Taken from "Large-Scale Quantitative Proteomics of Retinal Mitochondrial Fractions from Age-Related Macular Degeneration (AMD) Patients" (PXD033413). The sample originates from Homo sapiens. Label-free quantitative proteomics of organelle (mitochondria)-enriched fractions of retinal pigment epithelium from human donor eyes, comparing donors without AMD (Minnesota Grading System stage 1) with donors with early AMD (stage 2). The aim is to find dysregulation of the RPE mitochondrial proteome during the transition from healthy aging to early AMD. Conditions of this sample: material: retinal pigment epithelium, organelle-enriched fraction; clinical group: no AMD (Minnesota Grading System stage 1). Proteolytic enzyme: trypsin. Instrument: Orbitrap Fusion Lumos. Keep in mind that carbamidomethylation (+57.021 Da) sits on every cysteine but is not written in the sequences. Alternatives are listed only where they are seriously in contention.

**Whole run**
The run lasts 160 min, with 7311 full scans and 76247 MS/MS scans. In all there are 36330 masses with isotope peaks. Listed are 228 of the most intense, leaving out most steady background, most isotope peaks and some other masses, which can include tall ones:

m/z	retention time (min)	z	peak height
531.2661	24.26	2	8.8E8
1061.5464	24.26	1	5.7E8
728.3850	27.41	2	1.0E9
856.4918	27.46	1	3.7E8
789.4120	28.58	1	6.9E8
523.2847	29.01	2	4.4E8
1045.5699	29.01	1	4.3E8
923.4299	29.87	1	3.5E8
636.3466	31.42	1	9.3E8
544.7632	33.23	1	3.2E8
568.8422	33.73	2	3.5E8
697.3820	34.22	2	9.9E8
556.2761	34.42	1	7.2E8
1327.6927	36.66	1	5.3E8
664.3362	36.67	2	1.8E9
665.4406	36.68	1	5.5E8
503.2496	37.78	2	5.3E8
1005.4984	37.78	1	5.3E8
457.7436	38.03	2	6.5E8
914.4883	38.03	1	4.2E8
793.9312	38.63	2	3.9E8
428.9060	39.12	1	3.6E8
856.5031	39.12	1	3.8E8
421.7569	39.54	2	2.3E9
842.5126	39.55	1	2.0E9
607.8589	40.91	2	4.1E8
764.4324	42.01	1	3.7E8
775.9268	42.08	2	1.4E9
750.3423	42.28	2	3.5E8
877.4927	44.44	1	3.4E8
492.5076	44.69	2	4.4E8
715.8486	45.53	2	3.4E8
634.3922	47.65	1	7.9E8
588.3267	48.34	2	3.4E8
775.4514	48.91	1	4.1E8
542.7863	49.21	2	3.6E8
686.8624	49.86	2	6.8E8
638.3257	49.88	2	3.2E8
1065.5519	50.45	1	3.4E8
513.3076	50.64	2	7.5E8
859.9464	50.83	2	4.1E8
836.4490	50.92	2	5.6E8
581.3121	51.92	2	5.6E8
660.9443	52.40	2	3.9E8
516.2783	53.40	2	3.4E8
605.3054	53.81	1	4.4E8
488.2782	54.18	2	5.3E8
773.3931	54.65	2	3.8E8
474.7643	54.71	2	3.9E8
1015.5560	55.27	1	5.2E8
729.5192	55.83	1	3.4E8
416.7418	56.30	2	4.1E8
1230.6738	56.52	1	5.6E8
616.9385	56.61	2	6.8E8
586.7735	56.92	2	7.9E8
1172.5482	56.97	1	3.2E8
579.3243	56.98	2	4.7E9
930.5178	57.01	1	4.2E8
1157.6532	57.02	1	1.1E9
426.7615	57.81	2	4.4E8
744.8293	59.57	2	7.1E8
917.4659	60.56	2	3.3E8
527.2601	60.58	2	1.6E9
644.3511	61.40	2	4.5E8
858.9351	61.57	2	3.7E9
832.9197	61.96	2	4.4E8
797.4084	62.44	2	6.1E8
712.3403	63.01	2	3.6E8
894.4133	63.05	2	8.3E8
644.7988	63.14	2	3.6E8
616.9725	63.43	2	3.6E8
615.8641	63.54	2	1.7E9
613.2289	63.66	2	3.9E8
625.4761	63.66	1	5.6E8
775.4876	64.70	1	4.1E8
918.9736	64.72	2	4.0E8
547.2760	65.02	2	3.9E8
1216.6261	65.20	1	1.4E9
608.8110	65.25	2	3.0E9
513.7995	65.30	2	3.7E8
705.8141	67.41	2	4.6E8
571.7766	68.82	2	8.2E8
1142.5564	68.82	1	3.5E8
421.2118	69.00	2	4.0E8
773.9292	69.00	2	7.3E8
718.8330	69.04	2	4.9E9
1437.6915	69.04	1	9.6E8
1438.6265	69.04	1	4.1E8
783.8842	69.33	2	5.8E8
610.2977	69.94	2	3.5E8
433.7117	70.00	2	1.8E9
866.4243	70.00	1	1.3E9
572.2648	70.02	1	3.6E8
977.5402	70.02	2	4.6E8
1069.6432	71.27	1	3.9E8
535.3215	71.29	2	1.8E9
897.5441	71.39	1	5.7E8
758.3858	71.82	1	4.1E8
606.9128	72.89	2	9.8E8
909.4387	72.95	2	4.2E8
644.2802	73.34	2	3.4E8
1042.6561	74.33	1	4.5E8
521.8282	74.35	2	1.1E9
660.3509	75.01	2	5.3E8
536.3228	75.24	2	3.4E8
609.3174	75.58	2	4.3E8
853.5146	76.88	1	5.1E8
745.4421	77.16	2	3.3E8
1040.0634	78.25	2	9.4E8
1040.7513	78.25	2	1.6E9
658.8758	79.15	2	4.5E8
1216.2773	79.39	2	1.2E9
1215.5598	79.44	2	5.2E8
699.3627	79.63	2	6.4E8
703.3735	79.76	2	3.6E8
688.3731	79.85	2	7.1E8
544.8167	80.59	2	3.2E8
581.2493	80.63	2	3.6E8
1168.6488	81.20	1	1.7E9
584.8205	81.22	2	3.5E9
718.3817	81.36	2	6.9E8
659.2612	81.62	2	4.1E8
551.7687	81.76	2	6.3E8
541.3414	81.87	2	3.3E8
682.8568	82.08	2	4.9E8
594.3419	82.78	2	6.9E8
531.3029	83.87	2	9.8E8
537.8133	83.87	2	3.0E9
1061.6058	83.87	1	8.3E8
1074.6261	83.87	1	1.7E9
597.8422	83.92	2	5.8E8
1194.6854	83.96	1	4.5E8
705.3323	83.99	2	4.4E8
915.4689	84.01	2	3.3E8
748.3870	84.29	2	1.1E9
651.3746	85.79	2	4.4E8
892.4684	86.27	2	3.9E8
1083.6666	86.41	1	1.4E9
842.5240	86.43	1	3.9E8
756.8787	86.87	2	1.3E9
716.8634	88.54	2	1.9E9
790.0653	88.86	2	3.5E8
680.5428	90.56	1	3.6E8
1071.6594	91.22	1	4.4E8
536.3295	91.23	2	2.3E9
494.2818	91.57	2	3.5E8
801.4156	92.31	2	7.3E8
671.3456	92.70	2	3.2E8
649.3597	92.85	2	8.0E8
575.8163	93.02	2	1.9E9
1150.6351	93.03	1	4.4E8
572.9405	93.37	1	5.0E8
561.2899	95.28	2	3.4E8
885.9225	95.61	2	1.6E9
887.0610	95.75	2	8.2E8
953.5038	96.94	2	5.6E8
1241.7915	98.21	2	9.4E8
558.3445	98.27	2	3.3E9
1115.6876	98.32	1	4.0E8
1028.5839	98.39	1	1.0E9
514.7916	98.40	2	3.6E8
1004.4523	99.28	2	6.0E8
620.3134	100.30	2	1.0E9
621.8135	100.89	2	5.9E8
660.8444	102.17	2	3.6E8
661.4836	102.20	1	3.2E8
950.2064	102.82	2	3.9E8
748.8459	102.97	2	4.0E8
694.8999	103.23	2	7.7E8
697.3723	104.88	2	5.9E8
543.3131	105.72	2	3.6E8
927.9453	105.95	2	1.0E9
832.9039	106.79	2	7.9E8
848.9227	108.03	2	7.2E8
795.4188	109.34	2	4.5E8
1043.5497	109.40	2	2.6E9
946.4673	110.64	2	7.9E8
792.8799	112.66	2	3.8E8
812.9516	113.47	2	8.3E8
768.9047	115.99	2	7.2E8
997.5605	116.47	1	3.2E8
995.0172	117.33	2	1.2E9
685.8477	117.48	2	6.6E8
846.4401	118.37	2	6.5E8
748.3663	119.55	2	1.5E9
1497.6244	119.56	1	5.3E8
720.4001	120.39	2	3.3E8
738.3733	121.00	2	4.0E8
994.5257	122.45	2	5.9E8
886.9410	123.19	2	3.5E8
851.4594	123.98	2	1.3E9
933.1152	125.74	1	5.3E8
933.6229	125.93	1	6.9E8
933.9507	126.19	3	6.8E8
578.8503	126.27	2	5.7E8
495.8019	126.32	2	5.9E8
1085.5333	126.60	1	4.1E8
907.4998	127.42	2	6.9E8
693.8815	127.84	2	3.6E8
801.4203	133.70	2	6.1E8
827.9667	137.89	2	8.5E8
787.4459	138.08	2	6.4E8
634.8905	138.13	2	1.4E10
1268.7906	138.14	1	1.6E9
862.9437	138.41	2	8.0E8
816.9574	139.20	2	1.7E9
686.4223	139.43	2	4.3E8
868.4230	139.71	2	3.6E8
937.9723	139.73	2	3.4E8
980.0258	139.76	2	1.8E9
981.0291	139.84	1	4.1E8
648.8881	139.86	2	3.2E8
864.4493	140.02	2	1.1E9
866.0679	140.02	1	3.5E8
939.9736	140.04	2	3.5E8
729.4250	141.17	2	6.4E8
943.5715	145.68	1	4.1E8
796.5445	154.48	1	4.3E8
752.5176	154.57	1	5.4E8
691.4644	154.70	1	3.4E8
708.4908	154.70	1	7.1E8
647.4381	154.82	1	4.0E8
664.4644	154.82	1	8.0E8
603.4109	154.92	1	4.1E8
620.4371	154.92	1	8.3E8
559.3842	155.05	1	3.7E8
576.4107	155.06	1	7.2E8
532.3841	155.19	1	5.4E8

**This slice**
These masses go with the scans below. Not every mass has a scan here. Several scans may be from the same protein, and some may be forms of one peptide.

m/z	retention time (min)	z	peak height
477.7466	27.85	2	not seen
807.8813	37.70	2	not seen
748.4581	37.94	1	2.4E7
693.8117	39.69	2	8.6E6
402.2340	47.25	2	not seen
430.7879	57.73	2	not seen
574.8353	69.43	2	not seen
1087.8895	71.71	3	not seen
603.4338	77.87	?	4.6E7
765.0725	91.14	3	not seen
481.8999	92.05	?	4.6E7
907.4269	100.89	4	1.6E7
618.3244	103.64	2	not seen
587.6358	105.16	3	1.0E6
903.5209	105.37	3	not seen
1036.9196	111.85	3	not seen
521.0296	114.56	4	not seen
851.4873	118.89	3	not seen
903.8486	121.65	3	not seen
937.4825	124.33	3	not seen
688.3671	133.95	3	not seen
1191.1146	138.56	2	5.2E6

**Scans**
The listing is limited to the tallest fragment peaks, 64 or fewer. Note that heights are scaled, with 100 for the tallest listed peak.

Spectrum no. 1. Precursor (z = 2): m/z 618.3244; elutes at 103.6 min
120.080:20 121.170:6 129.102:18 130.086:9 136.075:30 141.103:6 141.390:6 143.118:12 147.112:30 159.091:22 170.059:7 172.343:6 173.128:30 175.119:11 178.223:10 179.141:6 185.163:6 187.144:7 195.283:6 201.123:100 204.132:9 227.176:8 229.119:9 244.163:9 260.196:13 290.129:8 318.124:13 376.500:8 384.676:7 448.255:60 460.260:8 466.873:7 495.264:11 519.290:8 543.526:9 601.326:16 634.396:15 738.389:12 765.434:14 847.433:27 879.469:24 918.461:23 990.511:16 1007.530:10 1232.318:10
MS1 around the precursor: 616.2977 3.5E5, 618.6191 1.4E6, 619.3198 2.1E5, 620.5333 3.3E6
Annotated peaks:
147.11 → y1
260.20 → y2
634.40 → y5
765.43 → y6
879.47 → y7
1007.53 → y8
229.12 → b2
129.10 → y1-H2O
130.09 → y1-NH3
990.51 → y8-NH3
201.12 → a2
120.08 → immonium F
Best candidate: DIQNMNFLLK
Reliability: 99%
From: Kinectin (KTN1, Q86UP2)

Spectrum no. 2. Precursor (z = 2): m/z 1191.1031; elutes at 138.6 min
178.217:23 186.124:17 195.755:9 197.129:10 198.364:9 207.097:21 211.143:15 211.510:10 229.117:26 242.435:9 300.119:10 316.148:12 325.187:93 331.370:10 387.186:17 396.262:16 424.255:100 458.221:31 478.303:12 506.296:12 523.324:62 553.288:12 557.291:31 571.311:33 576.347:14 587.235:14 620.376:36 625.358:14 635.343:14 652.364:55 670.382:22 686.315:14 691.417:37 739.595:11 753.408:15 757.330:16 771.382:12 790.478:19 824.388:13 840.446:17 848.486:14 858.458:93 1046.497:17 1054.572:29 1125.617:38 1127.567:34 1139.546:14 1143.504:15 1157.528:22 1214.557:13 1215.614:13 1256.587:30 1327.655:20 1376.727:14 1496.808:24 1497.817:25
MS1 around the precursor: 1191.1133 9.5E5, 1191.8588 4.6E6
Annotated peaks:
207.10 → y2
858.46 → y8
1054.57 → y10
1125.62 → y11
316.15 → b3
387.19 → b4
571.31 → b6
670.38 → b7
1157.53 → b11
1256.59 → b12
1327.66 → b13
840.45 → y8-H2O
553.29 → b6-H2O
652.36 → b7-H2O
325.19 → internal PLN
424.26 → internal VPLN
523.32 → internal PLNVV
620.38 → internal PVPLNV
Best candidate: LSDALAVEDDQVAPVPLNVVETS
Reliability: 90%
From: Kinectin (KTN1, Q86UP2)

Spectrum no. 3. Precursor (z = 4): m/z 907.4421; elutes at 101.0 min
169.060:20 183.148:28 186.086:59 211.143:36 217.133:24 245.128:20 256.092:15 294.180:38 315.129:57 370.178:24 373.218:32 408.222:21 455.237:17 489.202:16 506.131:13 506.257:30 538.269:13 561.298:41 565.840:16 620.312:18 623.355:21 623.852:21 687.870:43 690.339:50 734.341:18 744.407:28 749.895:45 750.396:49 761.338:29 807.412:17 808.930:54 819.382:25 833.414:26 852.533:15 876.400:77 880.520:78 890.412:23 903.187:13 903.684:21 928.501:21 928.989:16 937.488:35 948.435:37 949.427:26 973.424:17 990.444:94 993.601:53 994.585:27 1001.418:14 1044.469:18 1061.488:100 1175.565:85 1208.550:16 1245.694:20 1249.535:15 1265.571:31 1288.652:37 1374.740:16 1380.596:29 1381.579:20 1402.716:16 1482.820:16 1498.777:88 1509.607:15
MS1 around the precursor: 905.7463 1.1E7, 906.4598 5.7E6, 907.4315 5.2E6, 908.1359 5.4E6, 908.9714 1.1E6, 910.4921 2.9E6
Annotated peaks:
373.22 → y3
561.30 → y5
690.34 → y6
819.38 → y7
876.40 → y8
990.44 → y9
1061.49 → y10
1208.55 → y11
1265.57 → y12
1380.60 → y13
880.52 → b8
993.60 → b9
565.84 → b10++
1245.69 → b11
623.36 → b11++
1374.74 → b12
687.87 → b12++
744.41 → b13++
808.93 → b14++
937.49 → b16++
973.42 → y9-NH3
1044.47 → y10-NH3
928.50 → b16-H2O++
928.99 → b16-NH3++
903.19 → p-NH3++++
186.09 → internal AN
217.13 → internal PF-CO
245.13 → internal PF
623.85 → b11++ isotope
Best candidate: LLRPSLAELHDELEKEPFEDGFANGEESTPTR
Reliability: 99%
From: Solute carrier family 12 member 2 (SLC12A2, P55011)

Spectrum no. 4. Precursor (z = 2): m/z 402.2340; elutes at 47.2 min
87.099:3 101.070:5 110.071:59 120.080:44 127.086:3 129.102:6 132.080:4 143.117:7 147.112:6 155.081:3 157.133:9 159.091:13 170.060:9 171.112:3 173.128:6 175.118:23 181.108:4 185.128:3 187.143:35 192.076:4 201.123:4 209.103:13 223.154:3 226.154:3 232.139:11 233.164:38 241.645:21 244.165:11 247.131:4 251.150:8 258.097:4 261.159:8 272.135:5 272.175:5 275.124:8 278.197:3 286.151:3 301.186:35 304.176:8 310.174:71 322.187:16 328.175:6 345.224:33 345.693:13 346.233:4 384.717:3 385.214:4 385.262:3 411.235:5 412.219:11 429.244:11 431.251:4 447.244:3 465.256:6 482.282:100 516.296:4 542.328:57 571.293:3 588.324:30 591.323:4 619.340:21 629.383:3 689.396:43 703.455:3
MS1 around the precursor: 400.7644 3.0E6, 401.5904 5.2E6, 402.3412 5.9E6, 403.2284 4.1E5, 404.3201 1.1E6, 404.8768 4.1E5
Annotated peaks:
175.12 → y1
232.14 → y2
345.22 → y3
482.28 → y4
241.65 → y4++
619.34 → y5
310.17 → y5++
185.13 → b2
322.19 → b3
465.26 → y4-NH3
304.18 → b3-H2O
157.13 → a2
143.12 → internal LG-CO
171.11 → internal LG
223.15 → internal LH-CO
247.13 → internal HH-CO
251.15 → internal LH
275.12 → internal HH
110.07 → immonium H
Best candidate: ALHHLGR
Reliability: 99%
From: Leucine-rich repeat and guanylate kinase domain-containing protein (LRGUK, Q96M69)

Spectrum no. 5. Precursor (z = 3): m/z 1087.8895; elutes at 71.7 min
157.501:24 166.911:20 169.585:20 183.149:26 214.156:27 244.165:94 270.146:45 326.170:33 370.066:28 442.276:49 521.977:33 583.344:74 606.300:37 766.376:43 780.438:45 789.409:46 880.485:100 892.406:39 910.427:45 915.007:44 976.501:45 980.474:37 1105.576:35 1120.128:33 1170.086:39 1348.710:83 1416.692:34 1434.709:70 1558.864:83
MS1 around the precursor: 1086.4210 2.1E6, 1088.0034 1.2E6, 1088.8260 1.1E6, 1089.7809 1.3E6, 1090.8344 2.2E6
Annotated peaks:
244.17 → y2
583.34 → y5
880.49 → y8
1348.71 → y12
1558.86 → y14
910.43 → b10
1434.71 → b15
1105.58 → y10-H2O
892.41 → b10-H2O
1416.69 → b15-H2O
270.15 → internal PAT
326.17 → internal PID
Best candidate: TPGPPSAQSSPIDAQPATPLPQKDPAQ[+0.9840]PLEPK
Reliability: 55%
From: Synaptojanin-1 (SYNJ1, O43426), if the peptide is right

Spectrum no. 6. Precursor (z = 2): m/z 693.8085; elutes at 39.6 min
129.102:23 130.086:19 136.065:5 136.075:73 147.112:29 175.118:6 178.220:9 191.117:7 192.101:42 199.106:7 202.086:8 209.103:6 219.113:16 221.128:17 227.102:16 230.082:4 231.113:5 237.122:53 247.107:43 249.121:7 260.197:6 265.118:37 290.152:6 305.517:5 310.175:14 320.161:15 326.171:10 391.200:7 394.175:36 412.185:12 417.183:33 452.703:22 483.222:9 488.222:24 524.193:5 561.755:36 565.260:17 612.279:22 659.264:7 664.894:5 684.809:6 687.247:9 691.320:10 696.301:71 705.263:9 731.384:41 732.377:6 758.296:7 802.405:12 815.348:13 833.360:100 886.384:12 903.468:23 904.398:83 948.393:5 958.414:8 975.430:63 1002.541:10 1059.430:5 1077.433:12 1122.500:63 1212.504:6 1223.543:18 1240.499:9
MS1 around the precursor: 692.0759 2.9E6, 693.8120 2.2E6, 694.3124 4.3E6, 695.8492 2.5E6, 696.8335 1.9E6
Annotated peaks:
147.11 → y1
310.18 → y2
565.26 → y5
696.30 → y6
833.36 → y7
417.18 → y7++
904.40 → y8
452.70 → y8++
975.43 → y9
488.22 → y9++
1122.50 → y10
561.76 → y10++
1223.54 → y11
612.28 → y11++
265.12 → b2
412.19 → b3
483.22 → b4
691.32 → b6
1077.43 → b10
1240.50 → b11
129.10 → y1-H2O
130.09 → y1-NH3
815.35 → y7-H2O
886.38 → y8-H2O
958.41 → y9-NH3
247.11 → b2-H2O
394.18 → b3-H2O
1059.43 → b10-H2O
237.12 → a2
1212.50 → a11
684.81 → p-H2O++
191.12 → internal FA-CO
209.10 → internal AH
219.11 → internal FA
221.13 → internal TF-CO
231.11 → internal TF-H2O
249.12 → internal TF
320.16 → internal TFA
136.08 → immonium Y
Best candidate: YTFAAHMD[-18.0106]GTYK
Reliability: 65%
Could also be: YTFAAHMDGT[-18.0106]YK [25%]
From: Transmembrane emp24 domain-containing protein 2 (TMED2, Q15363)

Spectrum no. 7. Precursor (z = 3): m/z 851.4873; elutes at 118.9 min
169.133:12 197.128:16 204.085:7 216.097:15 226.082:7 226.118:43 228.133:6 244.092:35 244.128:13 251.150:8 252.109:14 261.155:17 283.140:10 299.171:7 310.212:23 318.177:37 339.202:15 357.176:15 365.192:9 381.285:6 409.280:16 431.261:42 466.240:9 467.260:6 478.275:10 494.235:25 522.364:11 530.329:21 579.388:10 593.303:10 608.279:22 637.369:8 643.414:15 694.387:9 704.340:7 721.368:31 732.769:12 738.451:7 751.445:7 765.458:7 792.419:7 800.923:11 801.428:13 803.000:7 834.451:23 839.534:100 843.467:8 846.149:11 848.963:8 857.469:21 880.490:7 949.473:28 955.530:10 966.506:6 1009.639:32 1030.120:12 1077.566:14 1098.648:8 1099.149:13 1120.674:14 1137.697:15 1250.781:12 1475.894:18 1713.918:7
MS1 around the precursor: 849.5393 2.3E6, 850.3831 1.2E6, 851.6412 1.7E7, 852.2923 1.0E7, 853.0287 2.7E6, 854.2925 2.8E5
Annotated peaks:
261.16 → y2
318.18 → y3
431.26 → y4
530.33 → y5
643.41 → y6
839.53 → y8
1009.64 → y10
1137.70 → y11
1250.78 → y12
1475.89 → y14
738.45 → y14++
1030.12 → y19++
1098.65 → y20++
732.77 → y20+++
244.09 → b2
357.18 → b3
494.24 → b4
608.28 → b5
721.37 → b6
834.45 → b7
949.47 → b8
1077.57 → b9
800.92 → b14++
1713.92 → b15
857.47 → b15++
955.53 → b17++
244.13 → y2-NH3
1120.67 → y11-NH3
226.08 → b2-H2O
704.34 → b6-NH3
792.42 → b14-NH3++
216.10 → a2
466.24 → a4
169.13 → internal PV-CO
197.13 → internal PV
226.12 → internal PQ
228.13 → internal NL
251.15 → internal LH
252.11 → internal HN
299.17 → internal LQG
310.21 → internal IPV
339.20 → internal PQL
365.19 → internal LHN
409.28 → internal PVLV
467.26 → internal PQLQ
478.28 → internal LHNL
522.36 → internal PVLVL
579.39 → internal PVLVLG
637.37 → internal PQLQGI
801.43 → b14++ isotope
1099.15 → y20++ isotope
Best candidate: NELHNLLDKPQLQGIPVLVLGNK
Reliability: 99%
From: ADP-ribosylation factor-like protein 8B (ARL8B, Q9NVJ2) (or a close relative)

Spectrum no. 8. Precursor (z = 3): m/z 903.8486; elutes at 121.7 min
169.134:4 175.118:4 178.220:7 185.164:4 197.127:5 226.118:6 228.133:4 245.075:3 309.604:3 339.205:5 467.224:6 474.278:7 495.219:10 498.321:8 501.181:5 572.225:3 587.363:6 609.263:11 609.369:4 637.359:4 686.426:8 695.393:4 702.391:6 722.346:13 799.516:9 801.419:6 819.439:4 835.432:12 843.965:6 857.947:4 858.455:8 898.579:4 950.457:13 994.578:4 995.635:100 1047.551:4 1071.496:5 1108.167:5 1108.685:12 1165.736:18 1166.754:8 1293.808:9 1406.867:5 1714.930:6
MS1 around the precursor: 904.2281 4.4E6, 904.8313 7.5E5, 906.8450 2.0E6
Annotated peaks:
175.12 → y1
474.28 → y4
587.36 → y5
686.43 → y6
799.52 → y7
898.58 → y8
995.64 → y9
498.32 → y9++
1165.74 → y11
1293.81 → y12
1406.87 → y13
1108.17 → y20++
245.08 → b2
495.22 → b4
609.26 → b5
722.35 → b6
835.43 → b7
950.46 → b8
801.42 → b14++
1714.93 → b15
857.95 → b15++
467.22 → b8-NH3++
169.13 → internal PV-CO
197.13 → internal PV
226.12 → internal PQ
228.13 → internal NL
339.21 → internal PQL
Best candidate: N[+0.9840]ELHNLLDKPQLQGIPVLVLGNKR
Reliability: 98%
From: ADP-ribosylation factor-like protein 8B (ARL8B, Q9NVJ2) (or a close relative)

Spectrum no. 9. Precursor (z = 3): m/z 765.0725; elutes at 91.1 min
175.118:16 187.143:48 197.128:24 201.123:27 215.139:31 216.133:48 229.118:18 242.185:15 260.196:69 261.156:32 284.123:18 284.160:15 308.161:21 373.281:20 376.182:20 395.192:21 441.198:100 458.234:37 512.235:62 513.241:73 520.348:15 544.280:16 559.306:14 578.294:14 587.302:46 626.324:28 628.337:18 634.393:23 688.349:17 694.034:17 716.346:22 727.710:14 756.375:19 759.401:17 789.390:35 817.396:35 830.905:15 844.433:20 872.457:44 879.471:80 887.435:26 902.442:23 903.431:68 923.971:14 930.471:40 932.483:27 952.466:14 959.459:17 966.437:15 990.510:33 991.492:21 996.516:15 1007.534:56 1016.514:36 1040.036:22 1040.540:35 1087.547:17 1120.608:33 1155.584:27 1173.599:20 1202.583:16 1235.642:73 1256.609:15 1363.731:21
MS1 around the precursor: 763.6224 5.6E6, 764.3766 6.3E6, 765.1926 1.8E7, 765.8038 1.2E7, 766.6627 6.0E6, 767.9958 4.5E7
Compared with scan 1, this peptide measures about 1057.56 Da heavier. Shared peaks include that scan's y2, y5, y7 and y8.
Annotated peaks:
260.20 → y2
373.28 → y3
187.14 → y3++
520.35 → y4
634.39 → y5
879.47 → y7
1007.53 → y8
1120.61 → y9
1235.64 → y10
1363.73 → y11
932.48 → y15++
996.52 → y16++
1040.04 → y17++
215.14 → b2
559.31 → b5
688.35 → b6
817.40 → b7
930.47 → b8
1173.60 → b10
587.30 → b10++
887.44 → b15++
242.19 → y2-H2O
990.51 → y8-NH3
923.97 → y15-NH3++
197.13 → b2-H2O
284.16 → b3-H2O
1155.58 → b10-H2O
578.29 → b10-H2O++
756.38 → b13-NH3++
952.47 → b16-NH3++
759.40 → p-NH3+++
201.12 → internal DI-CO
216.13 → internal SK
229.12 → internal DI
261.16 → internal FL
1040.54 → y17++ isotope
Best candidate: LTSKEEELKDIQNMNFLLK
Reliability: 99%
From: Kinectin (KTN1, Q86UP2)

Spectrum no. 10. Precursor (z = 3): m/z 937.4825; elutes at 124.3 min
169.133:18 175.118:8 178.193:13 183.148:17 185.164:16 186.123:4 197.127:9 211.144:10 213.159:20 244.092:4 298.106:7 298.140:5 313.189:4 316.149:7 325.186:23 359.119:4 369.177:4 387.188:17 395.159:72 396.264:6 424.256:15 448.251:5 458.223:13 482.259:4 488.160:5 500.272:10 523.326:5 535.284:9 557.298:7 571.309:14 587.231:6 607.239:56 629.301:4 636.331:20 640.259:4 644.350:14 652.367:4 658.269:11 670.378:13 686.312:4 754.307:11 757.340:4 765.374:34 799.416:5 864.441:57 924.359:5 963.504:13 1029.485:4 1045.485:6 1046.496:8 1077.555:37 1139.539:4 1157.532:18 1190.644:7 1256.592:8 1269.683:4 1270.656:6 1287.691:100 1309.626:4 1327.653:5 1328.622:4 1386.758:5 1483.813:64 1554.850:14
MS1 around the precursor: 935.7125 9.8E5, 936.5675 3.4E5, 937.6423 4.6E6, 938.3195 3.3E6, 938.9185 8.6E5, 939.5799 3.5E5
Compared with scan 2, the neutral mass is about 429.23 Da heavier. Recurring here: that scan's b3, b4, b6, b7, b11 and b12. Moved by the same mass: scan 2's y2 to 636.33 (y6 here), y8 to 1287.69 (y12 here), y10 to 1483.81 (y14 here), y11 to 1554.85 (y15 here).
Annotated peaks:
175.12 → y1
448.25 → y4
535.28 → y5
636.33 → y6
765.37 → y7
864.44 → y8
963.50 → y9
482.26 → y9++
1077.56 → y10
1190.64 → y11
1287.69 → y12
644.35 → y12++
1386.76 → y13
1483.81 → y14
1554.85 → y15
316.15 → b3
387.19 → b4
500.27 → b5
571.31 → b6
670.38 → b7
799.42 → b8
1157.53 → b11
1256.59 → b12
1269.68 → y12-H2O
1270.66 → y12-NH3
298.14 → b3-H2O
369.18 → b4-H2O
652.37 → b7-H2O
1309.63 → b13-H2O
169.13 → internal PV-CO
183.15 → internal PL-CO
197.13 → internal PV
211.14 → internal PL
244.09 → internal DQ
313.19 → internal NVV
325.19 → internal PLN
359.12 → internal DDQ
424.26 → internal VPLN
488.16 → internal EDDQ
523.33 → internal PLNVV
Best candidate: LSDALAVEDDQVAPVPLNVVETSSSVR
Reliability: 99%
From: Kinectin (KTN1, Q86UP2)

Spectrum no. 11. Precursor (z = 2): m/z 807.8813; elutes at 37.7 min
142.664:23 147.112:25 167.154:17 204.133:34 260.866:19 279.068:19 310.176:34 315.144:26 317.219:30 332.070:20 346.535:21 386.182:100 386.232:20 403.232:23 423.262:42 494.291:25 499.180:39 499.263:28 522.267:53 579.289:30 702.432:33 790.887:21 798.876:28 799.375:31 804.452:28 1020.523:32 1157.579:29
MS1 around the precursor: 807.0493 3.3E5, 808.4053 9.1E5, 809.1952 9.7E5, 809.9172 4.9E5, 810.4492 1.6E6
Annotated peaks:
147.11 → y1
204.13 → y2
317.22 → y3
804.45 → y8
1020.52 → y10
1157.58 → y11
579.29 → y11++
798.88 → p-H2O++
799.38 → p-NH3++
Best candidate: DNDIHSEVSTAELGK
Reliability: 90%
From: FYVE, RhoGEF and PH domain-containing protein 4 (FGD4, Q96M96)

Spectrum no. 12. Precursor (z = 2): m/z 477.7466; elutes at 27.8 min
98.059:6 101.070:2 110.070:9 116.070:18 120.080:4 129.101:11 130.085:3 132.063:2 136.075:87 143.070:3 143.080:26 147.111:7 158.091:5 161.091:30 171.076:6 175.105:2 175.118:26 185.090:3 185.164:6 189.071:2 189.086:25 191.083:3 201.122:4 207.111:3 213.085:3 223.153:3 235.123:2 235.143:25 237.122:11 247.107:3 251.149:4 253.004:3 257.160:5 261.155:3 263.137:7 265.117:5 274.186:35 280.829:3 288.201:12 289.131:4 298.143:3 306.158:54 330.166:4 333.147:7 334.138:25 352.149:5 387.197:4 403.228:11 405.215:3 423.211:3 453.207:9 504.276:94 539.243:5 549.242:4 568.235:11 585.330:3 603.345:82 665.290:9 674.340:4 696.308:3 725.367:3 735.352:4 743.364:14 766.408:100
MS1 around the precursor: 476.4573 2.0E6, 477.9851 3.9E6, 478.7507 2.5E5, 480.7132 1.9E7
Annotated peaks:
175.12 → y1
274.19 → y2
403.23 → y3
504.28 → y4
603.35 → y5
766.41 → y6
189.09 → b2
352.15 → b3
158.09 → y1-NH3
257.16 → y2-NH3
585.33 → y5-H2O
171.08 → b2-H2O
334.14 → b3-H2O
161.09 → a2
201.12 → internal VT
235.14 → internal YV-CO
237.12 → internal TY-CO
247.11 → internal TY-H2O
263.14 → internal YV
265.12 → internal TY
330.17 → internal VTE
136.08 → immonium Y
Best candidate: STYVTEVR
Reliability: 99%
From: Kinectin (KTN1, Q86UP2)

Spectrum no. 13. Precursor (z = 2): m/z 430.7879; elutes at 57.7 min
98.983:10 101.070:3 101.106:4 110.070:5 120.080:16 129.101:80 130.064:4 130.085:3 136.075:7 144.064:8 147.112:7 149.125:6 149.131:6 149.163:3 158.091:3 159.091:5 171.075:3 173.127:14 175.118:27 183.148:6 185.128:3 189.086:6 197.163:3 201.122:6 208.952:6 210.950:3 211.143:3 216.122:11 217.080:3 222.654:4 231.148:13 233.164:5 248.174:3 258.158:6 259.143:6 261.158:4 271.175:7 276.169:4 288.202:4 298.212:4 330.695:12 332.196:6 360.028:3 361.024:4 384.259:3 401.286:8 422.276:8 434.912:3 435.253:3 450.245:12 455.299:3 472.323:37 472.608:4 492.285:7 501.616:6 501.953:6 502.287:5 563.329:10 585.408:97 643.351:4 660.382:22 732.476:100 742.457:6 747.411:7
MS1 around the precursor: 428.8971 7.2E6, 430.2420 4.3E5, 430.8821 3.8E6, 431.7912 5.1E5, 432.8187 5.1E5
Annotated peaks:
175.12 → y1
288.20 → y2
401.29 → y3
472.32 → y4
585.41 → y5
732.48 → y6
276.17 → b2
158.09 → y1-NH3
271.18 → y2-NH3
384.26 → y3-NH3
455.30 → y4-NH3
258.16 → b2-H2O
259.14 → b2-NH3
101.11 → a1
248.17 → a2
422.28 → p-NH3++
185.13 → internal LA
233.16 → internal FL-CO
261.16 → internal FL
298.21 → internal LAL
332.20 → internal FLA
120.08 → immonium F
Best candidate: KFLALLR
Reliability: 99%
From: Vesicle-fusing ATPase (NSF, P46459)

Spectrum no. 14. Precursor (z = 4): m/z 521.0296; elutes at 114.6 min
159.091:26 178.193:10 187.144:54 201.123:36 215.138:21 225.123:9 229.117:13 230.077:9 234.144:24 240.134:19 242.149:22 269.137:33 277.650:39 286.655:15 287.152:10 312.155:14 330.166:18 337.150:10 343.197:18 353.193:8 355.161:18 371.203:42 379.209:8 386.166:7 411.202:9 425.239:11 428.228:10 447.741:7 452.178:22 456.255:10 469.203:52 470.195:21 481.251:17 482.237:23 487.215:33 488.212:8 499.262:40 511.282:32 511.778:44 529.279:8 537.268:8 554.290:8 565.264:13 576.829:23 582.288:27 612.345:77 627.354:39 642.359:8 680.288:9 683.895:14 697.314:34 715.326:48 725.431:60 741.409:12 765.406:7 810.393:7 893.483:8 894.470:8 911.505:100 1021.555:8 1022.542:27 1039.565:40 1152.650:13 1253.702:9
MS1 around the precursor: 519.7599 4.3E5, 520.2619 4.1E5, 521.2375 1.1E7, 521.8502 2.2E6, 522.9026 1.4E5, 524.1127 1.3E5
Annotated peaks:
234.14 → y2
371.20 → y3
499.26 → y4
612.35 → y5
725.43 → y6
911.51 → y7
456.26 → y7++
1039.57 → y8
1152.65 → y9
576.83 → y9++
1253.70 → y10
627.35 → y10++
683.90 → y11++
741.41 → y12++
487.22 → b4
715.33 → b6
353.19 → y3-H2O
481.25 → y4-H2O
482.24 → y4-NH3
447.74 → y7-NH3++
1021.56 → y8-H2O
1022.54 → y8-NH3
511.28 → y8-H2O++
511.78 → y8-NH3++
240.13 → b2-H2O
355.16 → b3-H2O
469.20 → b4-H2O
582.29 → b5-H2O
697.31 → b6-H2O
810.39 → b7-H2O
187.14 → internal IT-CO
201.12 → internal ID-CO
215.14 → internal IT
229.12 → internal ID
230.08 → internal DN
242.15 → internal LQ
312.16 → internal DIT-H2O
330.17 → internal DIT
343.20 → internal TLQ
379.21 → internal IQH
428.23 → internal LQW
529.28 → internal TLQW
159.09 → immonium W
Best candidate: EKDNIDITLQWLIQHSK
Reliability: 99%
From: ADP-ribosylation factor-like protein 8B (ARL8B, Q9NVJ2) (or a close relative)

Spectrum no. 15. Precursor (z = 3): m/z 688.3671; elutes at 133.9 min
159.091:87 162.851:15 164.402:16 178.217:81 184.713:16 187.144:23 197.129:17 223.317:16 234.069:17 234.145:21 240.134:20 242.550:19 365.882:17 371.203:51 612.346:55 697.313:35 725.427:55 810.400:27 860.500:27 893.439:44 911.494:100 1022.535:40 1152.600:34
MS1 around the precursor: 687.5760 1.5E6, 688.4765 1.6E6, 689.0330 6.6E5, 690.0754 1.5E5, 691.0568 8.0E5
Annotated peaks:
234.15 → y2
371.20 → y3
612.35 → y5
725.43 → y6
240.13 → b2
697.31 → b6
810.40 → b7
1152.60 → b10
1022.54 → y8-NH3
893.44 → b8-H2O
159.09 → immonium W
Best candidate: [-18.0106]-EKDNIDITLQWLIQHSK
Reliability: 50%
From: ADP-ribosylation factor-like protein 8B (ARL8B, Q9NVJ2) (or a close relative), if the peptide is right

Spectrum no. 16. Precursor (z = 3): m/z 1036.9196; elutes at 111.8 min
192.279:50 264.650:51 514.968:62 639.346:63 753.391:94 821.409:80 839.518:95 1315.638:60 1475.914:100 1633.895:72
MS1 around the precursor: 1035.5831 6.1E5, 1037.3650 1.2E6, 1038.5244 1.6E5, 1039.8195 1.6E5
Annotated peaks:
1475.91 → y14
753.39 → b13++
1633.90 → b14
Best candidate: IEASRNELHNLLDKPQLQGIPVLVLGNK
Reliability: 60%
From: ADP-ribosylation factor-like protein 8B (ARL8B, Q9NVJ2), if the peptide is right

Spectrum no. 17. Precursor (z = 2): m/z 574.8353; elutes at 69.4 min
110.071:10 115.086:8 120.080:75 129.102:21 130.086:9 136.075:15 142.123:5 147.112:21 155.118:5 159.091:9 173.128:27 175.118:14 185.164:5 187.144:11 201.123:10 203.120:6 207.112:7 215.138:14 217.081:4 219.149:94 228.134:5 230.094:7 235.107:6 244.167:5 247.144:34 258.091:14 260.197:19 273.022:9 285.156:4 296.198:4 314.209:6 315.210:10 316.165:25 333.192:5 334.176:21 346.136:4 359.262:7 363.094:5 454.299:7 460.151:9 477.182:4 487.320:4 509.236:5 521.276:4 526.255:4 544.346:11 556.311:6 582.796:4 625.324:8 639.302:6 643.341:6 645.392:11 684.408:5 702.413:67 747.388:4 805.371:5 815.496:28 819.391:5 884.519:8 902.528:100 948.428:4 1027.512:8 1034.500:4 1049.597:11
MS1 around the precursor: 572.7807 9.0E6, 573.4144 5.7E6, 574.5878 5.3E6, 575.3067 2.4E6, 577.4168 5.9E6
Annotated peaks:
147.11 → y1
815.50 → y7
902.53 → y8
1049.60 → y9
247.14 → b2
334.18 → b3
129.10 → y1-H2O
130.09 → y1-NH3
884.52 → y8-H2O
316.17 → b3-H2O
219.15 → a2
187.14 → internal IT-CO
207.11 → internal FS-CO
215.14 → internal IT
228.13 → internal NI
235.11 → internal FS
454.30 → internal INII
120.08 → immonium F
Best candidate: VFSNINIITK
Reliability: 60%
Could also be: VFSINNIITK [5%]
From: Ankyrin repeat and EF-hand domain-containing protein 1 (ANKEF1, Q9NU02), if the peptide is right

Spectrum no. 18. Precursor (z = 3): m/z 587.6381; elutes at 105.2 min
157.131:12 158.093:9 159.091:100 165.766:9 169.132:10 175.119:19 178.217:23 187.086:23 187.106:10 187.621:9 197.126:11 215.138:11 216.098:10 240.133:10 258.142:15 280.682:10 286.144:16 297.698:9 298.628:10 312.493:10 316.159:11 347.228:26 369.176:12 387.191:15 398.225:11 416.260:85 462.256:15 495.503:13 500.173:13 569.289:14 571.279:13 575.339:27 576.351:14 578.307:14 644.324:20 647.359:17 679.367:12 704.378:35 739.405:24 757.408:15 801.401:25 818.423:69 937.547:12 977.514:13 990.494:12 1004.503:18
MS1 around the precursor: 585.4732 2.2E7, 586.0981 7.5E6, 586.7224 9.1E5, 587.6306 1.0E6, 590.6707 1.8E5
Annotated peaks:
347.23 → y3
462.26 → y4
575.34 → y5
704.38 → y6
818.42 → y7
1004.50 → y8
258.14 → b2
387.19 → b3
644.32 → b6
757.41 → b7
801.40 → y7-NH3
240.13 → b2-H2O
369.18 → b3-H2O
569.29 → b5-H2O
159.09 → immonium W
Best candidate: EKEISGLWNELDSLK
Reliability: 99%
From: Kinectin (KTN1, Q86UP2)

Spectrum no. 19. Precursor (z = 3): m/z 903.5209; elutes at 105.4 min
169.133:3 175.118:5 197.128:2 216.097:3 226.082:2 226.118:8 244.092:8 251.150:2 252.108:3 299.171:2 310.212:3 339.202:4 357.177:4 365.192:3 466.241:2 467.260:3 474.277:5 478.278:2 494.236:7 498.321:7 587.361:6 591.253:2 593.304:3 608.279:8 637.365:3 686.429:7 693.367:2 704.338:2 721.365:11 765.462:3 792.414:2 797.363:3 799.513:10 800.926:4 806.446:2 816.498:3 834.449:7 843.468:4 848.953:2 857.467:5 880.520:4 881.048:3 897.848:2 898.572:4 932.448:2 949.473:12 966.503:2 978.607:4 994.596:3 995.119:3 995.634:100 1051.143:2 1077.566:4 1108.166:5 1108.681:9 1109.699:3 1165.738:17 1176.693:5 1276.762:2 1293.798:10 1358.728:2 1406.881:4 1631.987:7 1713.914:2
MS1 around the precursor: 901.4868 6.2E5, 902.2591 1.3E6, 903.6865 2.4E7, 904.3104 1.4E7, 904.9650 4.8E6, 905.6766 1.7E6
Relative to scan 8, the neutral mass is about 0.98 Da lighter. Recurring here: that scan's y6, y7, y9, y9++, y11, y12, y13 and y20++. Shifted by that mass: that scan's b2 to 244.09, b4 to 494.24, b5 to 608.28, b6 to 721.37, b7 to 834.45.
Annotated peaks:
175.12 → y1
474.28 → y4
587.36 → y5
686.43 → y6
799.51 → y7
995.63 → y9
498.32 → y9++
1165.74 → y11
1293.80 → y12
1406.88 → y13
1631.99 → y15
816.50 → y15++
994.60 → y18++
1051.14 → y19++
1108.17 → y20++
1176.69 → y21++
244.09 → b2
357.18 → b3
494.24 → b4
608.28 → b5
721.37 → b6
834.45 → b7
949.47 → b8
1077.57 → b9
800.93 → b14++
1713.91 → b15
857.47 → b15++
978.61 → y9-NH3
1276.76 → y12-NH3
226.08 → b2-H2O
591.25 → b5-NH3
704.34 → b6-NH3
932.45 → b8-NH3
792.41 → b14-NH3++
848.95 → b15-NH3++
216.10 → a2
466.24 → a4
693.37 → a6
806.45 → a7
897.85 → p-NH3+++
169.13 → internal PV-CO
197.13 → internal PV
226.12 → internal PQ
251.15 → internal LH
252.11 → internal HN
299.17 → internal LQG
310.21 → internal IPV
339.20 → internal PQL
365.19 → internal LHN
467.26 → internal PQLQ
478.28 → internal LHNL
637.37 → internal PQLQGI
Best candidate: NELHNLLDKPQLQGIPVLVLGNKR
Reliability: 99%
From: ADP-ribosylation factor-like protein 8B (ARL8B, Q9NVJ2) (or a close relative)

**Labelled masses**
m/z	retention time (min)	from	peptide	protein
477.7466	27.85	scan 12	STYVTEVR	KTN1
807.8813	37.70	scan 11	DNDIHSEVSTAELGK	FGD4
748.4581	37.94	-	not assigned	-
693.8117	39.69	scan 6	YTFAAHMD[-18.0106]GTYK (site uncertain)	TMED2
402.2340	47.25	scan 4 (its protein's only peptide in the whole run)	ALHHLGR	LRGUK (rests on one peptide)
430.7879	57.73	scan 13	KFLALLR	NSF
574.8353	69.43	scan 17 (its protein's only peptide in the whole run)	VFSNINIITK (uncertain)	ANKEF1, if the peptide is right (rests on one peptide)
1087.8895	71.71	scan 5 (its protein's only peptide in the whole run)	TPGPPSAQSSPIDAQPATPLPQKDPAQ[+0.9840]PLEPK (uncertain)	SYNJ1, if the peptide is right (rests on one peptide)
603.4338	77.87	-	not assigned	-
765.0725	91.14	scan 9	LTSKEEELKDIQNMNFLLK	KTN1
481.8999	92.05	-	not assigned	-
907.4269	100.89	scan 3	LLRPSLAELHDELEKEPFEDGFANGEESTPTR	SLC12A2
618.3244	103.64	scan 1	DIQNMNFLLK	KTN1
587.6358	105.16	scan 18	EKEISGLWNELDSLK	KTN1
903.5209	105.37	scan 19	NELHNLLDKPQLQGIPVLVLGNKR	ARL8B (or a close relative)
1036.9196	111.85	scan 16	IEASRNELHNLLDKPQLQGIPVLVLGNK (uncertain)	ARL8B, if the peptide is right
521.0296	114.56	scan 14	EKDNIDITLQWLIQHSK	ARL8B (or a close relative)
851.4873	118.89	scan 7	NELHNLLDKPQLQGIPVLVLGNK	ARL8B (or a close relative)
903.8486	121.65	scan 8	N[+0.9840]ELHNLLDKPQLQGIPVLVLGNKR	ARL8B (or a close relative)
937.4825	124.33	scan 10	LSDALAVEDDQVAPVPLNVVETSSSVR	KTN1
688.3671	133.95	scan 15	[-18.0106]-EKDNIDITLQWLIQHSK (only a guess)	ARL8B (or a close relative), if the peptide is right
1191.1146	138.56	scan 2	LSDALAVEDDQVAPVPLNVVETS	KTN1

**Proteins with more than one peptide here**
- Scans 1, 2, 9, 10, 12 and 18: 6 peptides of Kinectin (KTN1, Q86UP2). These scans cover residues 86-112, 630-648, 1005-1019 and 1221-1228 of its 1357 residues.
- Scans 7, 8, 14 and 19: 3 peptides of ADP-ribosylation factor-like protein 8B (ARL8B, Q9NVJ2). These scans cover residues 109-132 and 166-182 of its 186 residues. Each could also come from a close relative. Scans 15 and 16 may belong here too.